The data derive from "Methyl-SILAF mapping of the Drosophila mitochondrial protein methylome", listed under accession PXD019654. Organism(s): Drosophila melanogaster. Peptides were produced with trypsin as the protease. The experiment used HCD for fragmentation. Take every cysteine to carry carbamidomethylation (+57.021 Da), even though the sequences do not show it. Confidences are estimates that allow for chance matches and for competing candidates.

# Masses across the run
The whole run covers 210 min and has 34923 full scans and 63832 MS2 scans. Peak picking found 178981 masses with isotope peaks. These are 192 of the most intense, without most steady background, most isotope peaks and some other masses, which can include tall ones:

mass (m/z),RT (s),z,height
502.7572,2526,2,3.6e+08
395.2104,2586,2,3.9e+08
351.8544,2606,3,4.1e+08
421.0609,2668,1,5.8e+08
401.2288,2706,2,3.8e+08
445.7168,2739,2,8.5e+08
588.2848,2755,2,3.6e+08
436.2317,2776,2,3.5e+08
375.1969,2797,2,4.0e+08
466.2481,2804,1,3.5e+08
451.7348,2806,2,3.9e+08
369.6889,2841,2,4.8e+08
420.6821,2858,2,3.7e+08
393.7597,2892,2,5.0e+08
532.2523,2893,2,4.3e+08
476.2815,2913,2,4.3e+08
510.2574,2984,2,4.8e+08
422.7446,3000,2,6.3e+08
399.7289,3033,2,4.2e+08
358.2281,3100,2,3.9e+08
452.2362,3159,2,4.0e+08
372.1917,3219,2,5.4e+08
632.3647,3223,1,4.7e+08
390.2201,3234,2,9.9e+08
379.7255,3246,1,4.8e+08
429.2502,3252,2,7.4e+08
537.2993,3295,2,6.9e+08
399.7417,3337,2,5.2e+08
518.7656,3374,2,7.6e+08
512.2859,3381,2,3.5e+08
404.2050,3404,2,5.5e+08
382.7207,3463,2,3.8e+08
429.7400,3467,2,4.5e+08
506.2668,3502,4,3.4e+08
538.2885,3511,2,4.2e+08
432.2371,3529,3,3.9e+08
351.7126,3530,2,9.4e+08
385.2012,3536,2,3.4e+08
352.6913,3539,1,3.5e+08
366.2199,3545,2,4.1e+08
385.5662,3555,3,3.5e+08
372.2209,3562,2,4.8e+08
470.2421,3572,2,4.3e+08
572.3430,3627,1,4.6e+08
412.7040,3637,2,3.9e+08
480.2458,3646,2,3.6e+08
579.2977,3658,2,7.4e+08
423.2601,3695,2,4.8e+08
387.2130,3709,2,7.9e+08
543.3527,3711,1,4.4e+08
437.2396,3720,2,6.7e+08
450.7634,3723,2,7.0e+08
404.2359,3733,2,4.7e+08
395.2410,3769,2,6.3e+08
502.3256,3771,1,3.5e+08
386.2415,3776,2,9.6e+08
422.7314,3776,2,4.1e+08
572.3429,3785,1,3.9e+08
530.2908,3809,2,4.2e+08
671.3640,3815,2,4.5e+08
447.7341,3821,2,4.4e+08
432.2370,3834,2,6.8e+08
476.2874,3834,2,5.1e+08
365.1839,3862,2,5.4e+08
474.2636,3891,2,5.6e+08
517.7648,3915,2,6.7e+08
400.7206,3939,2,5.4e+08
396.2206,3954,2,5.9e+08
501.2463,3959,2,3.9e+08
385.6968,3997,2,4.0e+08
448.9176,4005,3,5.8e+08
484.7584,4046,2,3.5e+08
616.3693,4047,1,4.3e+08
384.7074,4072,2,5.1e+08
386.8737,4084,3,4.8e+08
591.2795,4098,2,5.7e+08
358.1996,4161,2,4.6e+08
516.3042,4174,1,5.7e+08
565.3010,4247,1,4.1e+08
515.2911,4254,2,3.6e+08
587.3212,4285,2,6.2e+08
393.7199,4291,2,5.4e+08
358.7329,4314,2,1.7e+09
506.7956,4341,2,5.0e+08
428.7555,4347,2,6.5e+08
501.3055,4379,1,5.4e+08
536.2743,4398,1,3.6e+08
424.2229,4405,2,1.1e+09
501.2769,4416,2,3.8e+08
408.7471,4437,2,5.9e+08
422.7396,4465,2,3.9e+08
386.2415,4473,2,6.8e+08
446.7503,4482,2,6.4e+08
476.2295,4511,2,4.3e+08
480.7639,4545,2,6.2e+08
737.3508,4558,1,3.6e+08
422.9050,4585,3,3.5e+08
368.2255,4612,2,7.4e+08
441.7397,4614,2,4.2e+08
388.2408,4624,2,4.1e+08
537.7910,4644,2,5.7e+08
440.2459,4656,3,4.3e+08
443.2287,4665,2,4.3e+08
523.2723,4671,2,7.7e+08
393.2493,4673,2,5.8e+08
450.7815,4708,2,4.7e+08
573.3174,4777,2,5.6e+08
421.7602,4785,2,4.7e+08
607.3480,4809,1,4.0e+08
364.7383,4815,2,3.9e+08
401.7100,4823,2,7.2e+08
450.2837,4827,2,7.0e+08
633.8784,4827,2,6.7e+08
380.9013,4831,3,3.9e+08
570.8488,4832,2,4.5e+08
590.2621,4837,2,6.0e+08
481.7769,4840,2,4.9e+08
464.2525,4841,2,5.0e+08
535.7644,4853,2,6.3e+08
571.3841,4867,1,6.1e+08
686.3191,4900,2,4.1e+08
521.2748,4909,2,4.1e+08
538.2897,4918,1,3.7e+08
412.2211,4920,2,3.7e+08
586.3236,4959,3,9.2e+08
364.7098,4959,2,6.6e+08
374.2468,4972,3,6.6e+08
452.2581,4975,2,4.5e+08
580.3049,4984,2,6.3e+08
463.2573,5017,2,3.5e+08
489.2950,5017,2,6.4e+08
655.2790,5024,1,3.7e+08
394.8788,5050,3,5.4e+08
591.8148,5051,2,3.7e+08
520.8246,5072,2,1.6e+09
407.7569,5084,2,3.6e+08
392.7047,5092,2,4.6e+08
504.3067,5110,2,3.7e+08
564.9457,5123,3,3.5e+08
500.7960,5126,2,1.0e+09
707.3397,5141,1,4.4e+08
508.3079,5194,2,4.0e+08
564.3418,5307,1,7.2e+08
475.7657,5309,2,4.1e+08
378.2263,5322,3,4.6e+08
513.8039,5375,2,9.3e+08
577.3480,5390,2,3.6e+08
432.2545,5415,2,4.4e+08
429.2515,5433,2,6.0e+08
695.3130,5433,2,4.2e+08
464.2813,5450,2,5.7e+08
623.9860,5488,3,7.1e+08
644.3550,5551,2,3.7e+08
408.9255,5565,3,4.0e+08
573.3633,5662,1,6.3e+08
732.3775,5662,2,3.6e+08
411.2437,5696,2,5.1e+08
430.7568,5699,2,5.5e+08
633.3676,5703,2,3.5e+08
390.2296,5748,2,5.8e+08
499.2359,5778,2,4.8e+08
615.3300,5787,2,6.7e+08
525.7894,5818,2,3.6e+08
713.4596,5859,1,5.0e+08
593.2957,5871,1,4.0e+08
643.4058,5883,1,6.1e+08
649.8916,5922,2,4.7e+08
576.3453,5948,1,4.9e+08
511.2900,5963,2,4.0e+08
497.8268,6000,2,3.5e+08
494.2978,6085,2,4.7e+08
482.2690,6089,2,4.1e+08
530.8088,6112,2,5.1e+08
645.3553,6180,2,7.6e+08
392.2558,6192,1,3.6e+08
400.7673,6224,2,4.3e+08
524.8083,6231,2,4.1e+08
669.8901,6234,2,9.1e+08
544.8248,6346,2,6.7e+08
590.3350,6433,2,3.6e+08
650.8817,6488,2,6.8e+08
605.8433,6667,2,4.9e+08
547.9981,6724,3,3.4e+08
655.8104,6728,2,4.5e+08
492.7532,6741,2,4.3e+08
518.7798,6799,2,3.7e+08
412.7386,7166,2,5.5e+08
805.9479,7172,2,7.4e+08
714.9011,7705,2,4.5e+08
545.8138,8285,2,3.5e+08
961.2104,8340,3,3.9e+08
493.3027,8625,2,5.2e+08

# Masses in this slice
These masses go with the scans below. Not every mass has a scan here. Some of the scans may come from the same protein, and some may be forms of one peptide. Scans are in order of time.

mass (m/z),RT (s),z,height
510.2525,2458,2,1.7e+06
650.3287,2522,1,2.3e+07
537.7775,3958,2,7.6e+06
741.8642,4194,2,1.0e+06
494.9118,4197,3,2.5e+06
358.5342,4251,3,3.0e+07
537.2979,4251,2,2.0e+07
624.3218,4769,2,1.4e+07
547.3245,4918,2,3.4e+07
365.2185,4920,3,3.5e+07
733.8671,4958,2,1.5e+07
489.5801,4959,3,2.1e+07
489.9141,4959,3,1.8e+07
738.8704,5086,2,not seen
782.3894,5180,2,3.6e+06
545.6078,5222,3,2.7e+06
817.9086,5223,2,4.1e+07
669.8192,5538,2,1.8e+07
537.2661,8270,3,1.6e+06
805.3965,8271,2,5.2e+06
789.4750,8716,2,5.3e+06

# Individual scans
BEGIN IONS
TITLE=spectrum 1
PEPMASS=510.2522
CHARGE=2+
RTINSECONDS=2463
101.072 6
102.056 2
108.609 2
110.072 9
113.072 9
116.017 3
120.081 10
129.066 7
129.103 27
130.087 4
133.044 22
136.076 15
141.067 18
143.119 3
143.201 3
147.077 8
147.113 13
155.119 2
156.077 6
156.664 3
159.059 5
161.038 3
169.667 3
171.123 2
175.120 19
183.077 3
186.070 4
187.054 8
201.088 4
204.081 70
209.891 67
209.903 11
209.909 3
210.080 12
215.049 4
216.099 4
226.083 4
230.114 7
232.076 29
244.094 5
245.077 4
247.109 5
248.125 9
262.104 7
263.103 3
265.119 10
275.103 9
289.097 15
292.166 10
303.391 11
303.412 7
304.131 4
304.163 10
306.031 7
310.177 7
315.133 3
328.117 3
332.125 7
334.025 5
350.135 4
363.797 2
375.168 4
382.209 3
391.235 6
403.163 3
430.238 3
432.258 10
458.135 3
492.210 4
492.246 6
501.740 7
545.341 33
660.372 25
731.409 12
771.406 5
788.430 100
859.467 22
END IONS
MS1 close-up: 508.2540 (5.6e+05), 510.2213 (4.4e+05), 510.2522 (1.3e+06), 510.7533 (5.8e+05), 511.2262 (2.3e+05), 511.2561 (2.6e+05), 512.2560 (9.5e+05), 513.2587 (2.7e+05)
Rank 1: CAGADLKER (99%)
From: SD19268p (Dmel\CG8778, A1Z934)
Interpreted peaks: 788.430 y7, 204.081 a2, 545.341 y4, 232.076 b2, 660.372 y5, 133.044 a1, 859.467 y8, 175.120 y1, 289.097 b3, 731.409 y6, 304.163 y2, 432.258 y3, 129.066 internal-AG, 501.740 prec-NH3++, 101.072 internal-AG-CO, 771.406 y7-NH3, 244.094 internal-GAD, 430.238 y8++, 315.133 internal-AGAD, 102.056 Imm-E

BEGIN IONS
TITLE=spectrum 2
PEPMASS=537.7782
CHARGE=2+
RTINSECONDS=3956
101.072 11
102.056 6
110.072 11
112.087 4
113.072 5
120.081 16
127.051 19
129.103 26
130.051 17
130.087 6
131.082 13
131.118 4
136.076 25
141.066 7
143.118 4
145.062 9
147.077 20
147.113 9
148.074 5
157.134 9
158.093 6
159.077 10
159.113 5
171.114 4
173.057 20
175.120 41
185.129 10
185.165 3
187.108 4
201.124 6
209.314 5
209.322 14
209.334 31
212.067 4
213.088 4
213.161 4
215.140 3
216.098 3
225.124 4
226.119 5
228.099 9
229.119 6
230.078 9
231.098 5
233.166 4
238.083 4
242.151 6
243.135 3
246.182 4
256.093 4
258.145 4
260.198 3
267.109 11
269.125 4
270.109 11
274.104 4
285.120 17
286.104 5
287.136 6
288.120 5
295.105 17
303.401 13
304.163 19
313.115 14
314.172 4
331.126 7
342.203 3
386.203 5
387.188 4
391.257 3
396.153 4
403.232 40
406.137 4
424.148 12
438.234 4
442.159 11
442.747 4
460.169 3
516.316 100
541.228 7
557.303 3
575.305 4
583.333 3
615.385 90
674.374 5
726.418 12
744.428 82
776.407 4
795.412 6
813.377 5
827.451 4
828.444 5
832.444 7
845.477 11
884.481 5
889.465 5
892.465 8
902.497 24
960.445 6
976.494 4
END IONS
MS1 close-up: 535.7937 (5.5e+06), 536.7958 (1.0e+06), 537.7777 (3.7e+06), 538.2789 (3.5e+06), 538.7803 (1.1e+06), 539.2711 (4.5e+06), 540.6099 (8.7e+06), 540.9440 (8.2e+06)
Rank 1: GDGTEVLVER (99%)
From: SD19268p (Dmel\CG8778, A1Z934)
Interpreted peaks: 516.316 y4, 615.385 y5, 744.428 y6, 175.120 y1, 403.232 y3, 902.497 y8, 173.057 b2, 304.163 y2, 313.115 b4-H2O, 131.082 internal-GT-CO, 726.418 y6-H2O, 845.477 y7, 270.109 internal-GTE-H2O, 442.159 b5-H2O, 159.077 internal-GT, 145.062 a2, 230.078 b3, 141.066 internal-GT-H2O, 541.228 b6-H2O, 331.126 b4, 158.093 y1-NH3, 229.119 internal-EV, 102.056 Imm-E, 201.124 internal-EV-CO, 287.136 y2-NH3, 828.444 y7-NH3, 884.481 y8-H2O, 288.120 internal-GTE, 231.098 internal-TE, 386.203 y3-NH3, 256.093 internal-DGT-H2O, 213.161 internal-VL, 212.067 b3-H2O, 274.104 internal-DGT, 442.747 y8-H2O++, 213.088 internal-TE-H2O, 387.188 internal-GTEV, 112.087 Imm-R-NH3, 460.169 b5, 185.165 internal-VL-CO, 342.203 internal-EVL

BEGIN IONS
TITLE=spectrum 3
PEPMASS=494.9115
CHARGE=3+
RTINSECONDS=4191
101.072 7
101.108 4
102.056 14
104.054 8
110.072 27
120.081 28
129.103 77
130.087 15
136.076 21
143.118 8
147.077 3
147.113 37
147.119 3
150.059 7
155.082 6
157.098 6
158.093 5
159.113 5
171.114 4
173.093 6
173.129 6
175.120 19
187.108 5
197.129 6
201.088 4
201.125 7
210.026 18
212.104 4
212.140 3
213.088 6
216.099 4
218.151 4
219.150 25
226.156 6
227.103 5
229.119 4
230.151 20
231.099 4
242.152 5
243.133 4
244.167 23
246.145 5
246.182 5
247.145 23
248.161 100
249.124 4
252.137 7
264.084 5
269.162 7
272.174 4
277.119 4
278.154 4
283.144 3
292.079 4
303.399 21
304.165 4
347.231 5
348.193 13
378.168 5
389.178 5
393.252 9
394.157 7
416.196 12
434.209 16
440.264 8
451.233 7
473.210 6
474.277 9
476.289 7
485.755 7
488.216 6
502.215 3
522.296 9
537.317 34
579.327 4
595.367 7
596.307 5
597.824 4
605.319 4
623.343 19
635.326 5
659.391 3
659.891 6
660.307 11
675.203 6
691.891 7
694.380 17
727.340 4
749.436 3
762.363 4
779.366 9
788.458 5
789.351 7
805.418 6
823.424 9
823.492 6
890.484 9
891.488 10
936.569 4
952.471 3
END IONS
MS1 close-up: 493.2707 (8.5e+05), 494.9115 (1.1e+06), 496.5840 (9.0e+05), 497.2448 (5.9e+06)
Rank 1: KGM(ox)TPEEATEFVK (99%)
From: SD19268p (Dmel\CG8778, A1Z934)
Interpreted peaks: 129.103 y1-H2O, 147.113 y1, 120.081 Imm-F, 623.343 y5, 694.380 y6, 434.209 b4, 130.087 y1-NH3, 102.056 Imm-E, 416.196 b4-H2O, 660.307 b6, 393.252 y3, 522.296 y4, 823.424 y7, 104.054 Imm-M, 269.162 b3-CH4SO, 789.351 b7, 805.418 y7-H2O, 197.129 y3++, 378.168 internal-TEF, 246.182 y2, 596.307 b6-CH4SO, 101.108 a1, 952.471 y8

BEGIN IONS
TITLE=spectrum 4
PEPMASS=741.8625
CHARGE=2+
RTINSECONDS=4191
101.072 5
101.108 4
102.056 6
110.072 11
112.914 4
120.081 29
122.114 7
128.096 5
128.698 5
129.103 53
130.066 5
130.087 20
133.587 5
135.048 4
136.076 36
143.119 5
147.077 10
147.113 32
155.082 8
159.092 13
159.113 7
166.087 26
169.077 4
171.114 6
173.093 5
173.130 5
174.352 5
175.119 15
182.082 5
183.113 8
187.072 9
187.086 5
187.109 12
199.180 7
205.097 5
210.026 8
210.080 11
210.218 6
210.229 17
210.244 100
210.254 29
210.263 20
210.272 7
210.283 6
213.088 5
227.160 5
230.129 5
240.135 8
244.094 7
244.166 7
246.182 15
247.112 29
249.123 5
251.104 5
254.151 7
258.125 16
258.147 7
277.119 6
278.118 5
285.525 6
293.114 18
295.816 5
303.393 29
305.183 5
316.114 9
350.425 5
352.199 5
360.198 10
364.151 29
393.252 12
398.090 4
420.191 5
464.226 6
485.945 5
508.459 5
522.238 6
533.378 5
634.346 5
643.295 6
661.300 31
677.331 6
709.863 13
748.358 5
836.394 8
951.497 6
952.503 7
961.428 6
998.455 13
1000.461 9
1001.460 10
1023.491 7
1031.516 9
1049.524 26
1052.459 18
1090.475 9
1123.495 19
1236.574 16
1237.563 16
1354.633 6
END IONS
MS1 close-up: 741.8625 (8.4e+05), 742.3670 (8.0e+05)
Same neutral mass as scan 3, in a different charge state and at about the same time. The peaks in common include that scan's y1, y2 and y3.
Rank 1: KGM(ox)TPEEATEFVK (99%)
From: SD19268p (Dmel\CG8778, A1Z934)
Interpreted peaks: 129.103 y1-H2O, 147.113 y1, 120.081 Imm-F, 1049.524 y9, 130.087 y1-NH3, 1237.563 b11, 246.182 y2, 709.863 prec-CH4SO++, 393.252 y3, 1090.475 b10, 1031.516 y9-H2O, 961.428 b9, 102.056 Imm-E, 1354.633 y12, 101.108 a1

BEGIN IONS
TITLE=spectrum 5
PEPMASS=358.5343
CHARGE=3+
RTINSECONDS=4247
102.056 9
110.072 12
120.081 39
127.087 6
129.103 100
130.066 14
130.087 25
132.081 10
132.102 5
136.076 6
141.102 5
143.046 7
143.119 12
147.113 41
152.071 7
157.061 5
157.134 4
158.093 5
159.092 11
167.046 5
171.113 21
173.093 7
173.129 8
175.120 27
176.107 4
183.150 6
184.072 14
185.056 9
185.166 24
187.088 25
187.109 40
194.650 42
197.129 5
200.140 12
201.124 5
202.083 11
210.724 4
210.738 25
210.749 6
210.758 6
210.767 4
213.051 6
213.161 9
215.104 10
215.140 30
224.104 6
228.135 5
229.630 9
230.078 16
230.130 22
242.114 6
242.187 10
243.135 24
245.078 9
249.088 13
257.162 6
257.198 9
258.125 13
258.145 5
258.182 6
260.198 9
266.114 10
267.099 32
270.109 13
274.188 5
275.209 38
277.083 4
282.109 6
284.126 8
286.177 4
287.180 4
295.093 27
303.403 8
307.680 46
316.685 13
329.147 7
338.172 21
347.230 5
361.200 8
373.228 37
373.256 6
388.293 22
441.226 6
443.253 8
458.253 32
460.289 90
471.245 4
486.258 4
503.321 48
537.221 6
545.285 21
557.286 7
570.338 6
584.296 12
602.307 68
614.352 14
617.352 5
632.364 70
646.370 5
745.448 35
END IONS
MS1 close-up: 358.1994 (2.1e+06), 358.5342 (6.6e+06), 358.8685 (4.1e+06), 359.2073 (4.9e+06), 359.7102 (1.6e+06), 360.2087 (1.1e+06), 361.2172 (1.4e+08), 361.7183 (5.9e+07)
Rank 1: NDVLEDIKK (99%)
From: SD19268p (Dmel\CG8778, A1Z934)
Interpreted peaks: 129.103 y1-H2O, 632.364 y5, 503.321 y4, 307.680 y5-H2O++, 194.650 y3++, 147.113 y1, 275.209 y2, 373.228 y6++, 745.448 y6, 130.087 y1-NH3, 388.293 y3, 230.078 b2, 614.352 y5-H2O, 316.685 y5++, 202.083 a2, 257.198 y2-H2O, 102.056 Imm-E, 329.147 b3, 213.051 b2-NH3, 258.182 y2-NH3, 471.245 internal-LEDI, 486.258 internal-EDIK

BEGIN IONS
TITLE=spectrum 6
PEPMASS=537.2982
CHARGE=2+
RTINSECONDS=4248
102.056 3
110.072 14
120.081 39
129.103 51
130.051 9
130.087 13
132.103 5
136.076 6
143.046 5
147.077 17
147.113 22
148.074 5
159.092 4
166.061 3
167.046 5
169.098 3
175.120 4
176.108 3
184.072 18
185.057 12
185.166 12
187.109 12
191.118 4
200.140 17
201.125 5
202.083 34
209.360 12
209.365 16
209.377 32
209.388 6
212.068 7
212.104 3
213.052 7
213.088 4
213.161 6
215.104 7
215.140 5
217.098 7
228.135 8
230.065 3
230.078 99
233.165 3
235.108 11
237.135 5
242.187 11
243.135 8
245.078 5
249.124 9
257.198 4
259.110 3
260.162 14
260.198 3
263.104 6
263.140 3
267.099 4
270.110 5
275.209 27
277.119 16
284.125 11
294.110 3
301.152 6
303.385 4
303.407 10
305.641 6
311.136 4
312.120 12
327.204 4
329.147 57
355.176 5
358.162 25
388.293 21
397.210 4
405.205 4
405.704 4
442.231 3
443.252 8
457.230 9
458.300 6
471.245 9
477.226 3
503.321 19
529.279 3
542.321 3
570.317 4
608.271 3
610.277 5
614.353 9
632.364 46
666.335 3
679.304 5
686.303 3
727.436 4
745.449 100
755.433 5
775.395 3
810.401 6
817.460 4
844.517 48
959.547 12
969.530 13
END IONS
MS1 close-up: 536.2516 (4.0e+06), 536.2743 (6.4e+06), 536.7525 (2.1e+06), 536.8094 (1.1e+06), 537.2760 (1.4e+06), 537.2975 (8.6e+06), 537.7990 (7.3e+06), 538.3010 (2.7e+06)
The same neutral mass as scan 5, at another charge and at about the same time. Recurring here: scan 5's b2, b3, y1, y2, y3, y4, y5 and y6.
Rank 1: NDVLEDIKK (99%)
From: SD19268p (Dmel\CG8778, A1Z934)
Interpreted peaks: 745.449 y6, 230.078 b2, 329.147 b3, 129.103 y1-H2O, 844.517 y7, 632.364 y5, 202.083 a2, 275.209 y2, 358.162 internal-LED, 147.113 y1, 388.293 y3, 503.321 y4, 130.087 y1-NH3, 187.109 internal-DV-CO, 959.547 y8, 185.166 internal-VL-CO, 312.120 b3-NH3, 242.187 internal-IK, 471.245 internal-LEDI, 457.230 internal-DVLE, 614.353 y5-H2O, 243.135 internal-LE, 213.052 b2-NH3, 215.104 internal-DV, 212.068 b2-H2O, 213.161 internal-VL, 301.152 a3, 215.140 internal-LE-CO, 245.078 internal-ED, 257.198 y2-H2O, 727.436 y6-H2O, 311.136 b3-H2O, 102.056 Imm-E, 442.231 b4, 686.303 b6

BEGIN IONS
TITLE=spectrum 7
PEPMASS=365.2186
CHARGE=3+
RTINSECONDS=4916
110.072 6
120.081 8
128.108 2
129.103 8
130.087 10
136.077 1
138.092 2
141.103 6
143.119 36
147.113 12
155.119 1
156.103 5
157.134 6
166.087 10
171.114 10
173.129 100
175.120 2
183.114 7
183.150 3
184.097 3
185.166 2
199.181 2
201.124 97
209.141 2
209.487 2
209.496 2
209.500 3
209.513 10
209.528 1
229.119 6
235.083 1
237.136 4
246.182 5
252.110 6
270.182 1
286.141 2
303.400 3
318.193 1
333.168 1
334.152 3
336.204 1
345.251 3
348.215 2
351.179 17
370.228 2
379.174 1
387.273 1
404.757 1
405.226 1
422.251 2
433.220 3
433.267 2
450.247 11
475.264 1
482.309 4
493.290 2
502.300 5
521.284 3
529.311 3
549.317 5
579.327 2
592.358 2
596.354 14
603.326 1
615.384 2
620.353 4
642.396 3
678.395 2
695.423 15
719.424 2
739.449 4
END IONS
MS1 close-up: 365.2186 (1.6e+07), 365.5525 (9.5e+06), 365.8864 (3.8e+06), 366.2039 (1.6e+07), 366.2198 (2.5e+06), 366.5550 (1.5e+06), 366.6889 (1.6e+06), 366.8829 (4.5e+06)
Rank 1: DLGLVNHVVK (99%)
From: SD19268p (Dmel\CG8778, A1Z934)
Interpreted peaks: 173.129 y3++, 201.124 a2, 143.119 internal-LG-CO, 351.179 internal-VNH, 695.423 y6, 596.354 y5, 147.113 y1, 450.247 internal-VNHV, 130.087 y1-NH3, 171.114 internal-LG, 129.103 y1-H2O, 110.072 Imm-H, 229.119 b2, 252.110 internal-NH, 246.182 y2, 237.136 internal-HV, 482.309 y4, 345.251 y3, 348.215 y6++, 579.327 y5-NH3, 678.395 y6-NH3, 209.141 internal-HV-CO, 433.267 y8++, 286.141 b3, 336.204 internal-HVV, 404.757 y7++, 270.182 internal-GLV

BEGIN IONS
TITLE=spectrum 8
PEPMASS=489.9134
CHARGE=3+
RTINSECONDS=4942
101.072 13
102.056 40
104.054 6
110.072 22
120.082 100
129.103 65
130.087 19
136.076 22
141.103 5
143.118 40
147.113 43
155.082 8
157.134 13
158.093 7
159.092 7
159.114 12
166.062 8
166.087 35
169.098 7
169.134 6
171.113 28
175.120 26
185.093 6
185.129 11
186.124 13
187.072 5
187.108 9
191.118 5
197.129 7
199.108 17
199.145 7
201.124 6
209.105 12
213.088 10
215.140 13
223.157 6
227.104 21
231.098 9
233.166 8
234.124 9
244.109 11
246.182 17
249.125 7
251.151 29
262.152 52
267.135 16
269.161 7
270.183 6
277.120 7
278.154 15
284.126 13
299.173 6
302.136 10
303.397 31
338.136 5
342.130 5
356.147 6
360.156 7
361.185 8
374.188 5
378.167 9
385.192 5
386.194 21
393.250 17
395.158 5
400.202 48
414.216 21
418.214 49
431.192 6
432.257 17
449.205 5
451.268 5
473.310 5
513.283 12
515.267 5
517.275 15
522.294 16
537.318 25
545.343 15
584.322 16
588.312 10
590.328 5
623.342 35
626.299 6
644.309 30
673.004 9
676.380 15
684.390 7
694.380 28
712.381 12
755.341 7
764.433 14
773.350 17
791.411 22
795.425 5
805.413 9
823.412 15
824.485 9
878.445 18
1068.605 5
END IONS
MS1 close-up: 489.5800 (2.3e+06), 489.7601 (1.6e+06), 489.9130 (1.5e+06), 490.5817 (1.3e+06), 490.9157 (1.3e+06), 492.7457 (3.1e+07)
Rank 1: KGMTPEEATEFVK via the M+1 peak (99%)
From: SD19268p (Dmel\CG8778, A1Z934)
Interpreted peaks: 120.082 Imm-F, 129.103 y1-H2O, 418.214 b4, 400.202 b4-H2O, 147.113 y1, 102.056 Imm-E, 623.342 y5, 644.309 b6, 694.380 y6, 130.087 y1-NH3, 246.182 y2, 773.350 b7, 393.250 y3, 522.294 y4, 186.124 b2, 284.126 internal-EAT-H2O, 302.136 internal-EAT, 805.413 y7-H2O, 378.167 internal-TEF, 197.129 y3++, 169.098 b2-NH3, 360.156 internal-TEF-H2O, 755.341 b7-H2O, 104.054 Imm-M, 626.299 b6-H2O, 356.147 internal-PEE, 515.267 b5, 449.205 internal-ATEF, 338.136 internal-PEE-H2O

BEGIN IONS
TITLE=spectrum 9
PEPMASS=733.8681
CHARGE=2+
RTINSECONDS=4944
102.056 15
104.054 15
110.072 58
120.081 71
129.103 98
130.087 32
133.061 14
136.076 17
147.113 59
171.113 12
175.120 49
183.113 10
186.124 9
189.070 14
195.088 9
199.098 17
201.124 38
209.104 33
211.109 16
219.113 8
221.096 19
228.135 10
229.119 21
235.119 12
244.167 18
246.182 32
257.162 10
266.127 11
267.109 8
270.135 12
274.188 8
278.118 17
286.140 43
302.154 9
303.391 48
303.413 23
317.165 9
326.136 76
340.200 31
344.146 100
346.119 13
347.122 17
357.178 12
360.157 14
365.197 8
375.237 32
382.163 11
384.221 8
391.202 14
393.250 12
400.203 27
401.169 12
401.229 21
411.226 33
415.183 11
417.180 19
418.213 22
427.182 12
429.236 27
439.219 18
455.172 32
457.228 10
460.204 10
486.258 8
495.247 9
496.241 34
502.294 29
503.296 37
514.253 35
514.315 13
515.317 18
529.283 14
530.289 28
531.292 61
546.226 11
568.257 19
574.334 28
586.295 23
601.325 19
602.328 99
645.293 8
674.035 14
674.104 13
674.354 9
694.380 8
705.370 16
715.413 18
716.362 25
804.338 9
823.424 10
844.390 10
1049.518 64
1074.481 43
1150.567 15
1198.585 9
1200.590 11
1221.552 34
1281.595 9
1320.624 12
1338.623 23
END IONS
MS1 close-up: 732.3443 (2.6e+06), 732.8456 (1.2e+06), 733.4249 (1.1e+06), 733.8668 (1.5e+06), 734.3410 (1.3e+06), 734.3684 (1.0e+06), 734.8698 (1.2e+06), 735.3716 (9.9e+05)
Compared with scan 4, this peptide measures about 15.99 Da lighter. Recurring here: that scan's y1, y2, y3 and y9. Shifted by that mass: scan 4's b10 to 1074.481, b11 to 1221.552, y12 to 1338.623.
Rank 1: KGMTPEEATEFVK (99%)
From: SD19268p (Dmel\CG8778, A1Z934)
Interpreted peaks: 129.103 y1-H2O, 120.081 Imm-F, 1049.518 y9, 147.113 y1, 1074.481 b10, 1221.552 b11, 130.087 y1-NH3, 246.182 y2, 400.203 b4-H2O, 1338.623 y12, 418.213 b4, 102.056 Imm-E, 1150.567 y10, 104.054 Imm-M, 1320.624 b12, 427.182 internal-PEEA, 393.250 y3, 823.424 y7, 844.390 b8, 186.124 b2, 317.165 b3, 694.380 y6

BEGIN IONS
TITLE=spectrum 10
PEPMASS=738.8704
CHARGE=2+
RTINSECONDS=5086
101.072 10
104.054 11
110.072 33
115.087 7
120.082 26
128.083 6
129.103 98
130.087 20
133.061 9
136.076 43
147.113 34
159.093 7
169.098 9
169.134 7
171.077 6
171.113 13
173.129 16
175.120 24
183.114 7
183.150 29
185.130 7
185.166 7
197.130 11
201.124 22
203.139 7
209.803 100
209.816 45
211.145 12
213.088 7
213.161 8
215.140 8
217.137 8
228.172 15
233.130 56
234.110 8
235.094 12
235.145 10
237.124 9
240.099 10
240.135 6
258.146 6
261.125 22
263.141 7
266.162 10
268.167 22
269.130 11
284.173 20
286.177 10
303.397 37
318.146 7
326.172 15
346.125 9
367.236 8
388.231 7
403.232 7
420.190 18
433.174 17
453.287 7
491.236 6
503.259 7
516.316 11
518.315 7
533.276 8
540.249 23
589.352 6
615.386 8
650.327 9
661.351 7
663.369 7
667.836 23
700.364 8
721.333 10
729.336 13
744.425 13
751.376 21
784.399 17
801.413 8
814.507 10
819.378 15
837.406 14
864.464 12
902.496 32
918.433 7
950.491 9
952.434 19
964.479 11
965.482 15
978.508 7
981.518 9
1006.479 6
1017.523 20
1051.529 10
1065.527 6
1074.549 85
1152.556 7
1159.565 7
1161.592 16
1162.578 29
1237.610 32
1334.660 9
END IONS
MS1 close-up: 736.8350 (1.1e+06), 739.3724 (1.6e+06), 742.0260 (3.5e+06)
Relative to scan 2, this peptide measures about 402.18 Da heavier. The peaks in common include that scan's y1, y3, y4, y5, y6 and y8.
Rank 1: AAPYGDGTEVLVER (99%)
From: SD19268p (Dmel\CG8778, A1Z934)
Interpreted peaks: 1074.549 y10, 136.076 Imm-Y, 1237.610 y11, 902.496 y8, 175.120 y1, 667.836 y12++, 1017.523 y9, 744.425 y6, 516.316 y4, 1334.660 y12, 615.386 y5, 115.087 a2, 403.232 y3, 240.135 b3

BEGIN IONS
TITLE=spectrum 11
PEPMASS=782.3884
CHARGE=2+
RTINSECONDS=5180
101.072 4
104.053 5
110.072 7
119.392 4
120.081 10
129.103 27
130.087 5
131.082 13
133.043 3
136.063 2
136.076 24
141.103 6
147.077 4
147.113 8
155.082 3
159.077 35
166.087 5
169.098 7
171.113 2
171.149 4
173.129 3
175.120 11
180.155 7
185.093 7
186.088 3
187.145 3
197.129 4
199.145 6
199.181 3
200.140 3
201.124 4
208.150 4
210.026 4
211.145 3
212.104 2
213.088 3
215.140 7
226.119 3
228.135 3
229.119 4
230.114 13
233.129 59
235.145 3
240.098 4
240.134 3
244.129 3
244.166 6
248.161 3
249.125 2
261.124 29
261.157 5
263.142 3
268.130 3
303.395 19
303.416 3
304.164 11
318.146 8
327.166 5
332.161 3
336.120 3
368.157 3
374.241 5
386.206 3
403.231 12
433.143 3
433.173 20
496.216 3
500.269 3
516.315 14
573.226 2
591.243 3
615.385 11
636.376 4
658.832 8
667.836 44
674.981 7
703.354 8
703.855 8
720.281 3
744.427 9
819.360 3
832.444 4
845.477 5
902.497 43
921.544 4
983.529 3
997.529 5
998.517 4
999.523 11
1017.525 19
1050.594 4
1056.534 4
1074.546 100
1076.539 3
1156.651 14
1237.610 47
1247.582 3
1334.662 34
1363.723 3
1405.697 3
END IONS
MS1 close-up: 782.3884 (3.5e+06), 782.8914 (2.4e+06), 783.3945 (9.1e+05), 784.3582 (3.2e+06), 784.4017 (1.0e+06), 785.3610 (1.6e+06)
Compared with scan 10, the neutral mass is about 87.04 Da heavier. The peaks in common include scan 10's y5, y6, y8, y9, y10, y11, y12 and y12++. Moved by the same mass: that scan's b3 to 327.166 (b4 here).
Rank 1: SAAPYGDGTEVLVER (99%)
From: SD19268p (Dmel\CG8778, A1Z934)
Interpreted peaks: 1074.546 y10, 233.129 internal-PY-CO, 1237.610 y11, 667.836 y12++, 902.497 y8, 159.077 b2, 1334.662 y12, 261.124 internal-PY, 136.076 Imm-Y, 433.173 internal-PYGD, 1017.525 y9, 516.315 y4, 230.114 b3, 131.082 a2, 403.231 y3, 175.120 y1, 615.385 y5, 304.164 y2, 999.523 y9-H2O, 744.427 y6, 703.855 y13++ iso1, 318.146 internal-PYG, 658.832 y12-H2O++, 703.354 y13++, 169.098 internal-AP, 141.103 internal-AP-CO, 845.477 y7, 327.166 b4, 1056.534 y10-H2O, 201.124 internal-EV-CO, 229.119 internal-EV, 386.206 y3-NH3, 591.243 internal-PYGDGT, 1405.697 y13, 332.161 internal-APY, 240.134 internal-AAP, 336.120 internal-YGD, 212.104 b3-H2O

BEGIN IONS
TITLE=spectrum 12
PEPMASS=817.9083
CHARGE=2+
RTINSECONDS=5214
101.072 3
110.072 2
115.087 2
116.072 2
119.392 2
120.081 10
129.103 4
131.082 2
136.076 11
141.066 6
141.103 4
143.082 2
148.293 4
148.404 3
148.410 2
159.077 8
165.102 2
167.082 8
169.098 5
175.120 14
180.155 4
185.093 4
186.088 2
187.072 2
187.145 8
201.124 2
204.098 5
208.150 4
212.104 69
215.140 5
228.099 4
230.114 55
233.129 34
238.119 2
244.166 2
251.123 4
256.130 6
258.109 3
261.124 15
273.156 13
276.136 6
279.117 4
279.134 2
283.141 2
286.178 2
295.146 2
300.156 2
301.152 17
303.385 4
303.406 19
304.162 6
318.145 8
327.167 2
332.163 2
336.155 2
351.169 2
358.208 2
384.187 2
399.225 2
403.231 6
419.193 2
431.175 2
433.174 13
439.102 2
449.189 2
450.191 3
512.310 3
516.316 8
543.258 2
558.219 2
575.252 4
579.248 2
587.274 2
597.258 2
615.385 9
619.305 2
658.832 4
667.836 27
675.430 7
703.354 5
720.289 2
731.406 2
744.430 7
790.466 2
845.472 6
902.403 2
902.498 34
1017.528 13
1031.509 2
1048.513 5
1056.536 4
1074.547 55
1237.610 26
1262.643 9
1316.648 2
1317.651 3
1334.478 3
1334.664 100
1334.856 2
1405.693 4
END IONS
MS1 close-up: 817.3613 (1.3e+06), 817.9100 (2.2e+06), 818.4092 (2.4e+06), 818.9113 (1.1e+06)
Relative to scan 11, this peptide measures about 71.04 Da heavier. Recurring here: that scan's y8, y9, y10, y11, y12, y12++, y13 and y13++. Moved by the same mass: that scan's b2 to 230.114 (b3 here), b3 to 301.152 (b4 here).
Rank 1: ASAAPYGDGTEVLVER (99%)
From: SD19268p (Dmel\CG8778, A1Z934)
Interpreted peaks: 1334.664 y12, 212.104 b3-H2O, 1074.547 y10, 230.114 b3, 233.129 internal-PY-CO, 902.498 y8, 667.836 y12++, 1237.610 y11, 301.152 b4, 261.124 internal-PY, 175.120 y1, 273.156 a4, 1017.528 y9, 433.174 internal-PYGD, 136.076 Imm-Y, 615.385 y5, 159.077 b2, 318.145 internal-PYG, 516.316 y4, 744.430 y6, 304.162 y2, 845.472 y7, 141.066 b2-H2O, 403.231 y3, 169.098 internal-AP, 703.354 y13++, 141.103 internal-AP-CO, 658.832 y12-H2O++, 1405.693 y13, 1056.536 y10-H2O, 1317.651 y12-H2O iso1, 327.167 internal-SAAP, 283.141 b4-H2O, 1316.648 y12-H2O, 143.082 internal-AA, 115.087 internal-AA-CO, 543.258 b6-H2O, 332.163 internal-APY, 619.305 y11++, 131.082 a2

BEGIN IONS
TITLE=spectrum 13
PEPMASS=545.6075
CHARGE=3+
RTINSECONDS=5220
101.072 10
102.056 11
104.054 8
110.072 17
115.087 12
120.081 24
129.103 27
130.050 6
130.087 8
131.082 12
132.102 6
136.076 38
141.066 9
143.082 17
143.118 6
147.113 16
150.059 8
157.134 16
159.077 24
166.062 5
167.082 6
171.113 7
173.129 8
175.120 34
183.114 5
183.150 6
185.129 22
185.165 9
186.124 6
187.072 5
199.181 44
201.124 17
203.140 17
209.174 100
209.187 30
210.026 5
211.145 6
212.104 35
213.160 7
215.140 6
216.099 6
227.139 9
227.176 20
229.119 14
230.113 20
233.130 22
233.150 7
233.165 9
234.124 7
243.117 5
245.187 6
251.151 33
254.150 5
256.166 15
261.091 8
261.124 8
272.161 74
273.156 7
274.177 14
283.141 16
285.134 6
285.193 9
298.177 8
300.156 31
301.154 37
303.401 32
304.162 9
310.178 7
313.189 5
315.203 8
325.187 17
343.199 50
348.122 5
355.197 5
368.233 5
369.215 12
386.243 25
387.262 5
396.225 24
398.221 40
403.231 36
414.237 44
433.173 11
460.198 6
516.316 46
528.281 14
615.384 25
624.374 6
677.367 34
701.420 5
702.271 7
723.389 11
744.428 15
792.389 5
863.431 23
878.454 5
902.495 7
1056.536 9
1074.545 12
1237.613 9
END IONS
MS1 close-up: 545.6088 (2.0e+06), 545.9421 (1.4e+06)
Same neutral mass as scan 12, at another charge and at about the same time. Shared peaks include that scan's y2, y3, y4, y5, y6, y8, y10 and y11.
Rank 1: ASAAPYGDGTEVLVER (99%)
From: SD19268p (Dmel\CG8778, A1Z934)
Interpreted peaks: 516.316 y4, 414.237 y7-H2O++, 136.076 Imm-Y, 301.154 b4, 403.231 y3, 212.104 b3-H2O, 175.120 y1, 615.384 y5, 159.077 b2, 230.113 b3, 283.141 b4-H2O, 744.428 y6, 131.082 a2, 1074.545 y10, 102.056 Imm-E, 433.173 internal-PYGD, 304.162 y2, 141.066 b2-H2O, 1056.536 y10-H2O, 1237.613 y11, 902.495 y8, 273.156 a4

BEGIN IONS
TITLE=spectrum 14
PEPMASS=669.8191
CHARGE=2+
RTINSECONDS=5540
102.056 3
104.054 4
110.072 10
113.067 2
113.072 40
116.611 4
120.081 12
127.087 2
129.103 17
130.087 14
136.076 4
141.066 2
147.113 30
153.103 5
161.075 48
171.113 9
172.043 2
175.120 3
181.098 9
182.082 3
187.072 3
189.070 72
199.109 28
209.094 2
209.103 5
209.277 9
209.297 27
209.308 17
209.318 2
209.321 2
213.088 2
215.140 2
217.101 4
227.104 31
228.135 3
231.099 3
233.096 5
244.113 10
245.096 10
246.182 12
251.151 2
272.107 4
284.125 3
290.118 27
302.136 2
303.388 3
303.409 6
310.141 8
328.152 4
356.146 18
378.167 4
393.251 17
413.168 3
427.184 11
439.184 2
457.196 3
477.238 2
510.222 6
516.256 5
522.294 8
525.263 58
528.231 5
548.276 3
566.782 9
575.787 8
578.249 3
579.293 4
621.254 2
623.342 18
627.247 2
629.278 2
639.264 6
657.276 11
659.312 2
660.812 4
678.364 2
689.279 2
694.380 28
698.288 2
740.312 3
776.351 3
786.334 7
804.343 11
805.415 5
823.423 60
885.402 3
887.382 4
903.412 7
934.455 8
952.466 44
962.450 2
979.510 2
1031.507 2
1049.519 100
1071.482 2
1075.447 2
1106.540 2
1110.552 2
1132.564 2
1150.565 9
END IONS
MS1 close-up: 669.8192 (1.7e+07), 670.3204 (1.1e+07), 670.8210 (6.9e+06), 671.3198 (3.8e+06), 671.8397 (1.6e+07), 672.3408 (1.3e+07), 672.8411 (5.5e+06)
Against scan 9, this peptide measures about 128.10 Da lighter. The peaks in common include that scan's y1, y2, y3, y6, y7, y9 and y10. Moved by the same mass: that scan's b3 to 189.070 (b2 here), b4 to 290.118 (b3 here).
Rank 1: GMTPEEATEFVK (99%)
From: SD19268p (Dmel\CG8778, A1Z934)
Interpreted peaks: 1049.519 y9, 189.070 b2, 823.423 y7, 525.263 y9++, 161.075 a2, 952.466 y8, 227.104 internal-PE, 147.113 y1, 199.109 internal-TP, 694.380 y6, 290.118 b3, 623.342 y5, 356.146 internal-PEE, 393.251 y3, 129.103 y1-H2O, 130.087 y1-NH3, 246.182 y2, 120.081 Imm-F, 427.184 internal-PEEA, 657.276 internal-PEEATE, 181.098 internal-TP-H2O, 566.782 y10-H2O++, 171.113 internal-TP-CO, 1150.565 y10, 575.787 y10++, 522.294 y4, 310.141 internal-TPE-H2O, 934.455 y8-H2O, 516.256 y9-H2O++, 805.415 y7-H2O, 528.231 internal-PEEAT, 233.096 internal-MT, 328.152 internal-TPE, 272.107 b3-H2O, 660.812 prec-H2O++, 104.054 Imm-M, 378.167 internal-TEF, 102.056 Imm-E, 231.099 internal-TE, 284.125 internal-EAT-H2O, 457.196 internal-TPEE, 1031.507 y9-H2O, 1132.564 y10-H2O, 1075.447 b10-H2O, 213.088 internal-TE-H2O, 477.238 internal-TEFV, 209.094 internal-PE-H2O, 302.136 internal-EAT, 698.288 b7-H2O, 627.247 b6-H2O

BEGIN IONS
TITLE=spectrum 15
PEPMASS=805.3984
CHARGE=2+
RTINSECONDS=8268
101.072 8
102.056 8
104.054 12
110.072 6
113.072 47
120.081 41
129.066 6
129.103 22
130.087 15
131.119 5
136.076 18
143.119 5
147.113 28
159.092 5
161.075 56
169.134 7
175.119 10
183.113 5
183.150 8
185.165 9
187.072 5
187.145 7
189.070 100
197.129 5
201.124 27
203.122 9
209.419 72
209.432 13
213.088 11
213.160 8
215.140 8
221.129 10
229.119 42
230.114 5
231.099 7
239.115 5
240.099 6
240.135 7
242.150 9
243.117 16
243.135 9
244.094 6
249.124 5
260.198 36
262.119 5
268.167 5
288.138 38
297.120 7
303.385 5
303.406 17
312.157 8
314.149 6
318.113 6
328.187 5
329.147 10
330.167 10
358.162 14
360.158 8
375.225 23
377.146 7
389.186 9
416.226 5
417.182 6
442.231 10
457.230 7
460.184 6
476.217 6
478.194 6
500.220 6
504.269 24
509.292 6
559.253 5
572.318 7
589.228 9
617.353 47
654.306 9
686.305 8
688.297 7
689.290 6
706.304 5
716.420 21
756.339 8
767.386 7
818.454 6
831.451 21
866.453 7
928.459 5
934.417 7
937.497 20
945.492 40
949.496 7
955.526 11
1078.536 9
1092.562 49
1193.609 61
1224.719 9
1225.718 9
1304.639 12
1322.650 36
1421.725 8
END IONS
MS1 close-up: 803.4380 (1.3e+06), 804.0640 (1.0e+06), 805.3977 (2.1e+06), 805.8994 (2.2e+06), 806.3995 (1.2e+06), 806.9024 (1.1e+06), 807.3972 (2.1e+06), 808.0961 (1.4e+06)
Rank 1: GMVETFNDVLEDIK (99%)
From: SD19268p (Dmel\CG8778, A1Z934)
Interpreted peaks: 189.070 b2, 1193.609 y10, 161.075 a2, 1092.562 y9, 617.353 y5, 229.119 internal-VE, 120.081 Imm-F, 945.492 y8, 288.138 b3, 260.198 y2, 1322.650 y11, 147.113 y1, 201.124 internal-VE-CO, 504.269 y4, 375.225 y3, 129.103 y1-H2O, 716.420 y6, 831.451 y7, 130.087 y1-NH3, 358.162 internal-LED, 104.054 Imm-M, 1304.639 y11-H2O, 213.088 internal-ET-H2O, 221.129 internal-TF-CO, 442.231 internal-NDVL, 329.147 internal-NDV, 330.167 internal-VET, 243.135 internal-LE, 185.165 internal-VL-CO, 389.186 a4, 102.056 Imm-E, 312.157 internal-VET-H2O, 215.140 internal-LE-CO, 213.160 internal-VL, 360.158 internal-MVE, 1421.725 y12, 377.146 internal-FND, 231.099 internal-ET, 457.230 internal-DVLE, 500.220 b5-H2O, 478.194 internal-TFND, 417.182 b4, 476.217 internal-FNDV, 262.119 internal-FN, 249.124 internal-TF, 328.187 internal-DVL, 928.459 y8-NH3, 416.226 y7++

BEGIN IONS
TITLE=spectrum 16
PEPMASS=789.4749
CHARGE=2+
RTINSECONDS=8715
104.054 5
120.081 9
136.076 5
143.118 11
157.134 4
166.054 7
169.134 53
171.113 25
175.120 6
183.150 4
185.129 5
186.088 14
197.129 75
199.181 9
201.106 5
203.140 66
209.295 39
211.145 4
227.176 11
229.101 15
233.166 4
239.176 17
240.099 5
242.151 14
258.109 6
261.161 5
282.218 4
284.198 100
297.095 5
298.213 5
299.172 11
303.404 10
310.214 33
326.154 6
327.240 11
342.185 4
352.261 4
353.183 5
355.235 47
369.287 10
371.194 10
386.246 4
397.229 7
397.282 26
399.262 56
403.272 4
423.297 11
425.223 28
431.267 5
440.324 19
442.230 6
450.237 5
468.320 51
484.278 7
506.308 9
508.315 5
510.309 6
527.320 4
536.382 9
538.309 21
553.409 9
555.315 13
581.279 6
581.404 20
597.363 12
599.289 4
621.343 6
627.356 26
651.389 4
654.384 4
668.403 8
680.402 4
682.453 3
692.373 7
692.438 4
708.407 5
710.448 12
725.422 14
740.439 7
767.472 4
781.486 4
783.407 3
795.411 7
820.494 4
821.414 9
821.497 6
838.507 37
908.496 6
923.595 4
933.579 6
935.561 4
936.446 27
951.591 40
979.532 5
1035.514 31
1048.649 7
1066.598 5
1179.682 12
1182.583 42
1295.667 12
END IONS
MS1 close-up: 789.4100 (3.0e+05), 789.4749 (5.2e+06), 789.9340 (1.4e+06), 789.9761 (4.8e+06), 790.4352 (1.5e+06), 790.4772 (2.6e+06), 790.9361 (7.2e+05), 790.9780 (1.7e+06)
Rank 1: GLLIAIEQLPMPVIA (99%)
From: SD19268p (Dmel\CG8778, A1Z934)
Interpreted peaks: 284.198 b3, 203.140 y2, 399.262 y4, 468.320 b5, 951.591 b9, 838.507 b8, 310.214 internal-PVI, 425.223 internal-PMPV, 397.282 b4, 627.356 y6, 171.113 b2, 538.309 internal-PMPVI, 581.404 b6, 440.324 a5, 1179.682 b11, 710.448 b7, 143.118 a2, 371.194 internal-IEQ, 369.287 a4, 553.409 a6, 1048.649 b10, 484.278 internal-IEQL, 740.439 y7, 326.154 internal-PMP, 442.230 internal-AIEQ, 933.579 b9-H2O, 298.213 internal-LIA, 185.129 y2-H2O, 353.183 internal-IEQ-H2O, 979.532 y9-H2O, 104.054 Imm-M, 923.595 a9, 692.438 b7-H2O, 820.494 b8-H2O, 342.185 internal-LPM, 682.453 a7

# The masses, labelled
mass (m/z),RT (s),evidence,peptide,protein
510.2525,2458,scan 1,CAGADLKER,SD19268p (A1Z934)
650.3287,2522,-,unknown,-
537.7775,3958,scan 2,GDGTEVLVER,SD19268p (A1Z934)
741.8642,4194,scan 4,KGM(ox)TPEEATEFVK,SD19268p (A1Z934)
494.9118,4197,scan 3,KGM(ox)TPEEATEFVK,SD19268p (A1Z934)
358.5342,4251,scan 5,NDVLEDIKK,SD19268p (A1Z934)
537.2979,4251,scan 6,NDVLEDIKK,SD19268p (A1Z934)
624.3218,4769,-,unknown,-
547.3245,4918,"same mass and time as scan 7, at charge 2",DLGLVNHVVK,SD19268p (A1Z934)
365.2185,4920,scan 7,DLGLVNHVVK,SD19268p (A1Z934)
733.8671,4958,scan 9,KGMTPEEATEFVK,SD19268p (A1Z934)
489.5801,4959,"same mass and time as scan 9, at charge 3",KGMTPEEATEFVK,SD19268p (A1Z934)
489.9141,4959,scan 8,KGMTPEEATEFVK via the M+1 peak,SD19268p (A1Z934)
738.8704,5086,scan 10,AAPYGDGTEVLVER,SD19268p (A1Z934)
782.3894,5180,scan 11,SAAPYGDGTEVLVER,SD19268p (A1Z934)
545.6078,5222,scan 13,ASAAPYGDGTEVLVER,SD19268p (A1Z934)
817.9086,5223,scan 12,ASAAPYGDGTEVLVER,SD19268p (A1Z934)
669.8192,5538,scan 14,GMTPEEATEFVK,SD19268p (A1Z934)
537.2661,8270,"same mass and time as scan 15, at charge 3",GMVETFNDVLEDIK,SD19268p (A1Z934)
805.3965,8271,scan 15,GMVETFNDVLEDIK,SD19268p (A1Z934)
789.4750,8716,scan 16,GLLIAIEQLPMPVIA,SD19268p (A1Z934)

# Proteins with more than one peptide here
- Scans 1, 2, 3, 4, 5, 6, 7, 8, 9, 10, 11, 12, 13, 14, 15 and 16: 11 peptides of SD19268p (Dmel\CG8778, A1Z934). These scans cover residues 26-41, 66-80, 98-119, 123-137 and 210-219 of its 299 residues.